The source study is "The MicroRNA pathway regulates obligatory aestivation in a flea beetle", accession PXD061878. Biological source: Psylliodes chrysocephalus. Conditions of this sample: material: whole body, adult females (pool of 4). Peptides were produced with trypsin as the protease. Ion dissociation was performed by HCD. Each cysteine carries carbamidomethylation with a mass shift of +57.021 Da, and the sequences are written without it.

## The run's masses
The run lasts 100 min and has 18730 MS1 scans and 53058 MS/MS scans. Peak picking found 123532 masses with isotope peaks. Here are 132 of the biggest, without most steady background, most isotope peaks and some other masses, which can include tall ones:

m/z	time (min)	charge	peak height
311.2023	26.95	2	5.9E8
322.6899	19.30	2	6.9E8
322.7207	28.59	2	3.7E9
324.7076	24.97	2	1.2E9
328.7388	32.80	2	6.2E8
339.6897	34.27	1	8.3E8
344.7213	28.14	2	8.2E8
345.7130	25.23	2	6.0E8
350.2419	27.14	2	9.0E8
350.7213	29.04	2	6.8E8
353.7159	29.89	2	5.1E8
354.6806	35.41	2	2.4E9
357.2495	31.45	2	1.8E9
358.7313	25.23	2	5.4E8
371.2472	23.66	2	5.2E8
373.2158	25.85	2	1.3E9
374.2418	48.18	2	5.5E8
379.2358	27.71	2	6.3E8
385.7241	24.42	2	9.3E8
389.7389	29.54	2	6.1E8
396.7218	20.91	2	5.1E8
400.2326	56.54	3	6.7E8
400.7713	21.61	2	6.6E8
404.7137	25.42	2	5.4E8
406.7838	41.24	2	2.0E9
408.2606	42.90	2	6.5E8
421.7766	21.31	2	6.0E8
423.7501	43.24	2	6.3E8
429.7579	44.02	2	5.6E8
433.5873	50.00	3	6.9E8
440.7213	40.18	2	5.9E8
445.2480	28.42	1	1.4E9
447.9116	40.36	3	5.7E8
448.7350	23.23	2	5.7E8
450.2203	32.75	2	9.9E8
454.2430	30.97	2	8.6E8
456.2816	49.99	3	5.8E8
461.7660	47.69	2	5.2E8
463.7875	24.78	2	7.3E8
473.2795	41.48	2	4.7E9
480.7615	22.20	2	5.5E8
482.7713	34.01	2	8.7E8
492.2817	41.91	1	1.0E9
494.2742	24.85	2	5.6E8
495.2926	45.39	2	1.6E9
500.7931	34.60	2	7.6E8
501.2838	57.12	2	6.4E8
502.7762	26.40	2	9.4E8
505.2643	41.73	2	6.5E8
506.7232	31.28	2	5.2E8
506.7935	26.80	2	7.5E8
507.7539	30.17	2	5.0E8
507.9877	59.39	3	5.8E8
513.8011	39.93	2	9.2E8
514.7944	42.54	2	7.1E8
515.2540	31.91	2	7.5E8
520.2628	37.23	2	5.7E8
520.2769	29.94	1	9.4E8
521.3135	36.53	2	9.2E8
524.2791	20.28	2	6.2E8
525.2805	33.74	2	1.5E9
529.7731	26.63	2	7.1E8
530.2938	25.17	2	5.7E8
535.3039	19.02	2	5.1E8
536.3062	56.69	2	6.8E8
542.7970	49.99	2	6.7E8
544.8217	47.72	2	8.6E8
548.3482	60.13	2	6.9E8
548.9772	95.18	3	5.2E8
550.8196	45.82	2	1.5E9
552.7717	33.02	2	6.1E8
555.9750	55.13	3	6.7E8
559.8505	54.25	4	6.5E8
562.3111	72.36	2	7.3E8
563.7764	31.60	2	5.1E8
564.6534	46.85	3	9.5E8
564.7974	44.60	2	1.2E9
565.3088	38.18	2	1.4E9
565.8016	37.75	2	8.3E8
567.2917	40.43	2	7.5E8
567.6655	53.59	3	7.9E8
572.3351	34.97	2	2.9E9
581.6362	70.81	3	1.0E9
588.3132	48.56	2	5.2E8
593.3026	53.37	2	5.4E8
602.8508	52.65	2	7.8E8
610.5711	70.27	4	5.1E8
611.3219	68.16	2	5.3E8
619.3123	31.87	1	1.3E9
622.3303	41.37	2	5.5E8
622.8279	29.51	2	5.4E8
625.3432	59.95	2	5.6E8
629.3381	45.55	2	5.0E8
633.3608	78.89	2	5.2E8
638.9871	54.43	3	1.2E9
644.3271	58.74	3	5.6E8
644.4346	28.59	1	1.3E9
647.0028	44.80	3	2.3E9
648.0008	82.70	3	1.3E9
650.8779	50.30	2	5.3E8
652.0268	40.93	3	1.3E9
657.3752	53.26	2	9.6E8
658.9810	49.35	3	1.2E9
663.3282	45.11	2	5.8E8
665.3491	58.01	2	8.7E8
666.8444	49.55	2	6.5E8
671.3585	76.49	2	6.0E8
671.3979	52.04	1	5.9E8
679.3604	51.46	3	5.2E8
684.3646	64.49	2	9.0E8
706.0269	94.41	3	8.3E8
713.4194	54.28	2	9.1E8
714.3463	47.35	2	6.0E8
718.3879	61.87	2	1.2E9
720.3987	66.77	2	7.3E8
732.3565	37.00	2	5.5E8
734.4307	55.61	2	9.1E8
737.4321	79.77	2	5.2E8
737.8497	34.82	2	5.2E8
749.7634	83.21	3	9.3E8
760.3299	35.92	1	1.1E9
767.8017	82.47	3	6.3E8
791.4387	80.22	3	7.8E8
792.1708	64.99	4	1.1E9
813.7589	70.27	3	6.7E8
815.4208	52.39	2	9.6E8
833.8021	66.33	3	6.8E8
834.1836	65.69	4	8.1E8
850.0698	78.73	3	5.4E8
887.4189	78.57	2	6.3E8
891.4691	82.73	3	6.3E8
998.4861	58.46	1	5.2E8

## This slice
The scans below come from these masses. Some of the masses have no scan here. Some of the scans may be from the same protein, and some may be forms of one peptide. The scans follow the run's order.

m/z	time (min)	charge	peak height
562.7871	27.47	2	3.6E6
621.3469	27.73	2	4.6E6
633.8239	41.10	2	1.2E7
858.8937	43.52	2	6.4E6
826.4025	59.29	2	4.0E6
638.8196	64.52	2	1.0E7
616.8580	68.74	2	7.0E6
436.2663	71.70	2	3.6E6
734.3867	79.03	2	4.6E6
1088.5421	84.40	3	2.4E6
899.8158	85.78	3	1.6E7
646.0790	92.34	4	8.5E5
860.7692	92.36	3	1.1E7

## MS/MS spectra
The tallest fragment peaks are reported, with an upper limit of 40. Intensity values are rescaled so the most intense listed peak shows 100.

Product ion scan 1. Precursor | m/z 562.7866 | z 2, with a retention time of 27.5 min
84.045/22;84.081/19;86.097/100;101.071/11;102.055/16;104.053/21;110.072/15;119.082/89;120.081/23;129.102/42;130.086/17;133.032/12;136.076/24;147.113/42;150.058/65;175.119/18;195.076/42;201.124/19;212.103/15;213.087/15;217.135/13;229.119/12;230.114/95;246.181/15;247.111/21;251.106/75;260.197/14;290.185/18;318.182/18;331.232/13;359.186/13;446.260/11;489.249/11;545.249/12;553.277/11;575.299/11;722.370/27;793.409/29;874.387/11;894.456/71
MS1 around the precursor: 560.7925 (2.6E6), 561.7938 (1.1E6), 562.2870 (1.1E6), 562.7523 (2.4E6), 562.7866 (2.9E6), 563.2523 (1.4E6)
Sequence: TQTAFEDAIK isolated at M+1 (confidence 99%)
Explained peaks: 84.045 [Imm-E-H2O], 84.081 [Imm-K-NH3], 86.097 [Imm-L/I], 101.071 [Imm-Q], 102.055 [Imm-E], 120.081 [Imm-F], 129.102 [y1-H2O], 130.086 [y1-NH3], 147.113 [y1], 212.103 [b2-H2O], 213.087 [b2-NH3], 230.114 [b2], 260.197 [y2], 331.232 [y3], 446.260 [y4], 553.277 [precursor-H2O²⁺], 575.299 [y5], 722.370 [y6], 793.409 [y7], 894.456 [y8]

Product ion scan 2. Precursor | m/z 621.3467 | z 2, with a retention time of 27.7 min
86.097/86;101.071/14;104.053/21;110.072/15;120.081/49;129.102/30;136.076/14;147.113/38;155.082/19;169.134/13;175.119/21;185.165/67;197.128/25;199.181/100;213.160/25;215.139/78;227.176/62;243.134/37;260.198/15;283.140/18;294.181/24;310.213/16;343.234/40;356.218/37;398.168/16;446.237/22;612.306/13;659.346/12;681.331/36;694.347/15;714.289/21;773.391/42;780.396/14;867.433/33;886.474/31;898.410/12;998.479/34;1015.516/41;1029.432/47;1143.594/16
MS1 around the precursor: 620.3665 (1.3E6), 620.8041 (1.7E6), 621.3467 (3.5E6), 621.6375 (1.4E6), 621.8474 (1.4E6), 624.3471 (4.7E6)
Sequence: LLEINNVNNAK (confidence 99%)
Explained peaks: 86.097 [Imm-L/I], 129.102 [y1-H2O], 147.113 [y1], 199.181 [a2], 227.176 [b2], 356.218 [b3], 446.237 [y4], 659.346 [y6], 773.391 [y7], 886.474 [y8], 1015.516 [y9]

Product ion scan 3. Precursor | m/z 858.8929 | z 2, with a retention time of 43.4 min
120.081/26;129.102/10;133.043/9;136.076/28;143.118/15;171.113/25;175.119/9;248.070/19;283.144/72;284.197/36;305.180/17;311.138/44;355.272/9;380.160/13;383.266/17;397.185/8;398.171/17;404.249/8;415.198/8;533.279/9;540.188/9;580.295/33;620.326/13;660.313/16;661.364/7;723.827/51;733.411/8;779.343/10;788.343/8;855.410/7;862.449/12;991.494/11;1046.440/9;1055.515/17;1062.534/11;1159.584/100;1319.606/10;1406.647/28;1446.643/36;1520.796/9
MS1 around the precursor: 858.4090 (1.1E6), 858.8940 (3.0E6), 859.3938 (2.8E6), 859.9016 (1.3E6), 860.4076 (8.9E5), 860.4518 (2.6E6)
Sequence: FYSCPAEELSEVSAK (confidence 99%)
Explained peaks: 120.081 [Imm-F], 129.102 [y1-H2O], 133.043 [Imm-C(cam)], 136.076 [Imm-Y], 248.070 [internal SC], 283.144 [a2], 305.180 [y3], 311.138 [b2], 380.160 [b3-H2O], 398.171 [b3], 404.249 [y4], 540.188 [b4-H2O], 580.295 [y11²⁺], 620.326 [y6], 660.313 [y12²⁺], 733.411 [y7], 862.449 [y8], 991.494 [y9], 1062.534 [y10], 1159.584 [y11], 1319.606 [y12], 1406.647 [y13]

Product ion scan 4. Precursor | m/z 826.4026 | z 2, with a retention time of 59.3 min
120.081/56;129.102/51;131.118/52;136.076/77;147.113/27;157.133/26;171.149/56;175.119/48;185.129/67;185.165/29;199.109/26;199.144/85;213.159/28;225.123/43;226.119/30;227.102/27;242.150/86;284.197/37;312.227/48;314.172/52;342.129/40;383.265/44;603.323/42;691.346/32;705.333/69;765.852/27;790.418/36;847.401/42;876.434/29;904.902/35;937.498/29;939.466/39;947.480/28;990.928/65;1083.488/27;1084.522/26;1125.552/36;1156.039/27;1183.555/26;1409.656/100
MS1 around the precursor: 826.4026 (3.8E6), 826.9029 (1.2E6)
Sequence: IQPEDMFVQTIDSK isolated at M+1 (confidence 80%)
Explained peaks: 120.081 [Imm-F], 129.102 [y1-H2O], 147.113 [y1], 225.123 [b2-NH3], 242.150 [b2], 342.129 [internal PED], 705.333 [y12²⁺], 790.418 [y7], 937.498 [y8], 1183.555 [y10], 1409.656 [y12]

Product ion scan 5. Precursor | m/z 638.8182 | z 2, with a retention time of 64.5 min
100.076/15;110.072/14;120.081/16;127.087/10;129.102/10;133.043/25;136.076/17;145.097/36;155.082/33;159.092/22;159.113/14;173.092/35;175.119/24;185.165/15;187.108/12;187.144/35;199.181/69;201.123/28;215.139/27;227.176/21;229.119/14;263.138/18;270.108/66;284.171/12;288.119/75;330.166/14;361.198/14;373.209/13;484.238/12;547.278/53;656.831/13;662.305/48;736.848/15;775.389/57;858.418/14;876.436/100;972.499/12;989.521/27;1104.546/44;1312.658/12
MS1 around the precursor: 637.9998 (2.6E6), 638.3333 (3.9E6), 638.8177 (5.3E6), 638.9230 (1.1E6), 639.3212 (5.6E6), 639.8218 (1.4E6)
Sequence: ATDLTIDWWR (confidence 99%)
Explained peaks: 145.097 [a2], 155.082 [b2-H2O], 159.092 [Imm-W], 173.092 [b2], 175.119 [y1], 187.144 [internal LT-CO], 201.123 [internal DL-CO], 215.139 [internal LT], 229.119 [internal DL], 270.108 [b3-H2O], 288.119 [b3], 330.166 [internal TDL], 361.198 [y2], 484.238 [b5-H2O], 547.278 [y3], 662.305 [y4], 775.389 [y5], 858.418 [y6-H2O], 876.436 [y6], 972.499 [y7-NH3], 989.521 [y7], 1104.546 [y8]

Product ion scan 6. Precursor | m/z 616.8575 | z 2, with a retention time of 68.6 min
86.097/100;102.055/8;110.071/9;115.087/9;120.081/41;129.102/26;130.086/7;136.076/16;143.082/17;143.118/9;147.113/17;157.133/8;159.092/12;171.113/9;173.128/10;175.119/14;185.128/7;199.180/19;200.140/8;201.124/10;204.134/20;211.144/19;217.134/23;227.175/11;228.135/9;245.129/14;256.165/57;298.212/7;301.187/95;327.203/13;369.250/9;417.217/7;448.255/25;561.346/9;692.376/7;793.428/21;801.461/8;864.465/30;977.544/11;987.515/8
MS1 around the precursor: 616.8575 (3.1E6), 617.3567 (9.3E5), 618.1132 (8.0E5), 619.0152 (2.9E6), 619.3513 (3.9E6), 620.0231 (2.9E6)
Sequence: AALLATMLFPGK (confidence 99%)
Explained peaks: 86.097 [Imm-L/I], 115.087 [a2], 120.081 [Imm-F], 129.102 [y1-H2O], 130.086 [y1-NH3], 143.082 [b2], 147.113 [y1], 157.133 [internal AL-CO], 185.128 [internal AL], 199.180 [internal LL-CO], 204.134 [y2], 217.134 [internal FP-CO], 227.175 [internal LL], 245.129 [internal FP], 256.165 [b3], 298.212 [internal ALL], 301.187 [y3], 369.250 [b4], 417.217 [internal LATM], 448.255 [y4], 561.346 [y5], 692.376 [y6], 793.428 [y7], 864.465 [y8], 977.544 [y9]

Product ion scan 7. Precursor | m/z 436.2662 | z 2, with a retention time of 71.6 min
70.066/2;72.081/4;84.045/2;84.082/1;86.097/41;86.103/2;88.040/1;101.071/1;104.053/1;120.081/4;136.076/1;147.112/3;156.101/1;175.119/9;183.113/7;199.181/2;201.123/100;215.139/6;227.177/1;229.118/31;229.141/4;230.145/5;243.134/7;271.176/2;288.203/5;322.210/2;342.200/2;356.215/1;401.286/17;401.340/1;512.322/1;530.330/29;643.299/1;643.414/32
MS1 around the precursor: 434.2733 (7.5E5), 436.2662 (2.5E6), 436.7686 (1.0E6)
Sequence: DLLELLR (confidence 98%)
Explained peaks: 84.045 [Imm-E-H2O], 86.097 [Imm-L/I], 88.040 [a1], 175.119 [y1], 199.181 [internal LL-CO], 201.123 [a2], 215.139 [internal LE-CO], 227.177 [internal LL], 229.118 [b2], 243.134 [internal LE], 271.176 [y2-NH3], 288.203 [y2], 322.210 [y5²⁺], 342.200 [b3], 356.215 [internal LLE], 401.286 [y3], 512.322 [y4-H2O], 530.330 [y4], 643.414 [y5]

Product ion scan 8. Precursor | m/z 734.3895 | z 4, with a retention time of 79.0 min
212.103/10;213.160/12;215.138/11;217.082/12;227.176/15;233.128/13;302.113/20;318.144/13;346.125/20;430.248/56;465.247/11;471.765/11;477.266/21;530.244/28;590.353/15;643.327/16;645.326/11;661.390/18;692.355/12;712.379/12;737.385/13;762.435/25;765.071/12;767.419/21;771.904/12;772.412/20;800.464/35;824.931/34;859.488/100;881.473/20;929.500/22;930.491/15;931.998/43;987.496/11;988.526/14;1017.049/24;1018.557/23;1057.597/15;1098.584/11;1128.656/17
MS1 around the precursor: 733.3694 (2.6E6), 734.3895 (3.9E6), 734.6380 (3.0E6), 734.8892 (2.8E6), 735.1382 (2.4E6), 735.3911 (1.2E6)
Sequence: APNSLLDALEQHLASLEGNTPTAITTQK isolated at M+1 (confidence 90%)
Explained peaks: 430.248 [y8²⁺], 465.247 [b5-H2O], 471.765 [y9-H2O²⁺], 477.266 [y4], 590.353 [y5], 645.326 [b12²⁺], 661.390 [y6], 737.385 [b14²⁺], 762.435 [y7], 771.904 [b15-H2O²⁺], 772.412 [b15-H2O²⁺+i], 859.488 [y8], 930.491 [b18²⁺], 987.496 [b19²⁺]

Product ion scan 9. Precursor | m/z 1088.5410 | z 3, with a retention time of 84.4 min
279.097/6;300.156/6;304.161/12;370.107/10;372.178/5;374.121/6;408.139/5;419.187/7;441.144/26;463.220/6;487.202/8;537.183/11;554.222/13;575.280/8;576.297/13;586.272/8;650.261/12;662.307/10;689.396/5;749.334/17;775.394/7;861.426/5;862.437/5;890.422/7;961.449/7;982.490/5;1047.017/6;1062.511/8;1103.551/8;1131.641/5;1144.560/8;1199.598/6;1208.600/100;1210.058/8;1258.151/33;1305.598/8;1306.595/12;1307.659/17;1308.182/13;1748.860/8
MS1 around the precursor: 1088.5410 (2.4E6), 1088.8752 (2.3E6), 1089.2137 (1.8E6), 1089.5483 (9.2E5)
Sequence: YDEELVVPIIENTPFEEDLRDSLAESIK (confidence 90%)
Explained peaks: 279.097 [b2], 372.178 [internal EEL], 374.121 [internal DEE], 408.139 [b3], 487.202 [internal DEEL], 537.183 [b4], 650.261 [b5], 749.334 [b6], 862.437 [y8], 982.490 [y17²⁺], 1047.017 [y18²⁺], 1103.551 [y19²⁺], 1131.641 [y10], 1199.598 [y21-H2O²⁺], 1208.600 [y21²⁺], 1258.151 [y22²⁺], 1307.659 [y23²⁺], 1748.860 [y15]

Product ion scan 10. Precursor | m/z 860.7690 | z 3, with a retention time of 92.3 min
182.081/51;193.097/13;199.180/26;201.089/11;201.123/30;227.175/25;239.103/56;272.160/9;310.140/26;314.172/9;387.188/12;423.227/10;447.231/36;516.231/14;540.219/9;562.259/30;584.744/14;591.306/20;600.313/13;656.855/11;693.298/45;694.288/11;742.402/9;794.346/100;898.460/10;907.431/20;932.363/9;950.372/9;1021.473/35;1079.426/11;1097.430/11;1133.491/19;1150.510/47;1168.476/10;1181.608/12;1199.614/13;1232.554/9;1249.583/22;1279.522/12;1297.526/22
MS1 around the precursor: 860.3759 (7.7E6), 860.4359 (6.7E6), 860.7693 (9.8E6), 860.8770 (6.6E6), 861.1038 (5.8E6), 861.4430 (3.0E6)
Sequence: ILTGDLESSLTSLVENLTMDSANR isolated at M+1 (confidence 90%)
Explained peaks: 199.180 [a2], 201.123 [internal SL], 227.175 [b2], 272.160 [internal LTG], 387.188 [internal LTGD], 447.231 [y4], 562.259 [y5], 693.298 [y6], 742.402 [b7], 794.346 [y7], 907.431 [y8], 1021.473 [y9], 1133.491 [y10-NH3], 1150.510 [y10], 1199.614 [b12-H2O], 1232.554 [y11-NH3], 1249.583 [y11]

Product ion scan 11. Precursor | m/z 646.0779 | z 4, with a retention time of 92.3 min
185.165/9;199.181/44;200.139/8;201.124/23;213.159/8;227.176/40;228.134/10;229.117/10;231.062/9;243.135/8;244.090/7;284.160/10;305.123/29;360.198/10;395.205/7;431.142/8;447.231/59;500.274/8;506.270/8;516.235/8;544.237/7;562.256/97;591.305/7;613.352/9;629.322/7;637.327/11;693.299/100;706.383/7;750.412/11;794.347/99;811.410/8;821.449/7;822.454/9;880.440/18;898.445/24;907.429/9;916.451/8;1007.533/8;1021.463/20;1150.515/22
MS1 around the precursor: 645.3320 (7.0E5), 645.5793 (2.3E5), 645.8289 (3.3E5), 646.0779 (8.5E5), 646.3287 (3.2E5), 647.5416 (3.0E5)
Sequence: ILTGDLESSLTSLVENLTMDSANR isolated at M+2 (confidence 99%)
Explained peaks: 185.165 [internal LV-CO], 199.181 [a2], 200.139 [internal NL-CO], 201.124 [internal SL], 213.159 [internal LV], 227.176 [b2], 228.134 [internal NL], 229.117 [internal DL], 243.135 [internal LE], 244.090 [internal EN], 360.198 [y3], 447.231 [y4], 500.274 [b5], 562.256 [y5], 613.352 [b6], 693.299 [y6], 794.347 [y7], 811.410 [b8-H2O], 898.445 [b9-H2O], 907.429 [y8], 916.451 [b9], 1021.463 [y9], 1150.515 [y10]

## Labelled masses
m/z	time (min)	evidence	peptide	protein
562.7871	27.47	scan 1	TQTAFEDAIK isolated at M+1	Glutaredoxin 3 (A0A9P0CLJ3)
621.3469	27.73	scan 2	LLEINNVNNAK	Glycoside hydrolase family 28 (A0A9P0D4B9)
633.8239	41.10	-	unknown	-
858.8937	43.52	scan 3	FYSCPAEELSEVSAK	Glutaredoxin 3 (A0A9P0CLJ3)
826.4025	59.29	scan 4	IQPEDMFVQTIDSK isolated at M+1 (uncertain)	Probable methylthioribulose-1-phosphate dehydratase (A0A9P0CI87), if the peptide is right
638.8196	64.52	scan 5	ATDLTIDWWR	Glycoside hydrolase family 28 (A0A9P0D4B9)
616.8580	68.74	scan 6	AALLATMLFPGK	Probable methylthioribulose-1-phosphate dehydratase (A0A9P0CI87)
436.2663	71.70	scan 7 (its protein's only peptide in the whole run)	DLLELLR	Indole-3-acetaldehyde oxidase (A0A9P0GDF5) (rests on one peptide)
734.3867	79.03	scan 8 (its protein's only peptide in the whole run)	APNSLLDALEQHLASLEGNTPTAITTQK isolated at M+1	ENTH domain-containing protein (A0A9P0G6V6) (rests on one peptide)
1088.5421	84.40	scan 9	YDEELVVPIIENTPFEEDLRDSLAESIK	Probable methylthioribulose-1-phosphate dehydratase (A0A9P0CI87)
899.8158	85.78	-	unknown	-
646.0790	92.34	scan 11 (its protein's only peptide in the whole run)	ILTGDLESSLTSLVENLTMDSANR isolated at M+2	ENTH domain-containing protein (A0A9P0G6V6) (rests on one peptide)
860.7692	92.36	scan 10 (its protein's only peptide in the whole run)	ILTGDLESSLTSLVENLTMDSANR isolated at M+1	ENTH domain-containing protein (A0A9P0G6V6) (rests on one peptide)

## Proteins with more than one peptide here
- Scans 1 and 3: 2 peptides of Glutaredoxin 3 (PSYICH_LOCUS1721, A0A9P0CLJ3). These scans cover residues 7-16 and 54-68 of its 214 residues.
- Scans 2 and 5: 2 peptides of Glycoside hydrolase family 28 (PSYICH_LOCUS10387, A0A9P0D4B9). These scans cover residues 130-140 and 159-168 of its 371 residues.
- Scans 6 and 9: 2 peptides of Probable methylthioribulose-1-phosphate dehydratase (PSYICH_LOCUS96, A0A9P0CI87). These scans cover residues 109-120 and 144-171 of its 235 residues. Scan 4 may belong here too.
- Scans 8, 10 and 11: 2 peptides of ENTH domain-containing protein (PSYICH_LOCUS865, A0A9P0G6V6). These scans cover residues 278-305 and 508-531 of its 628 residues.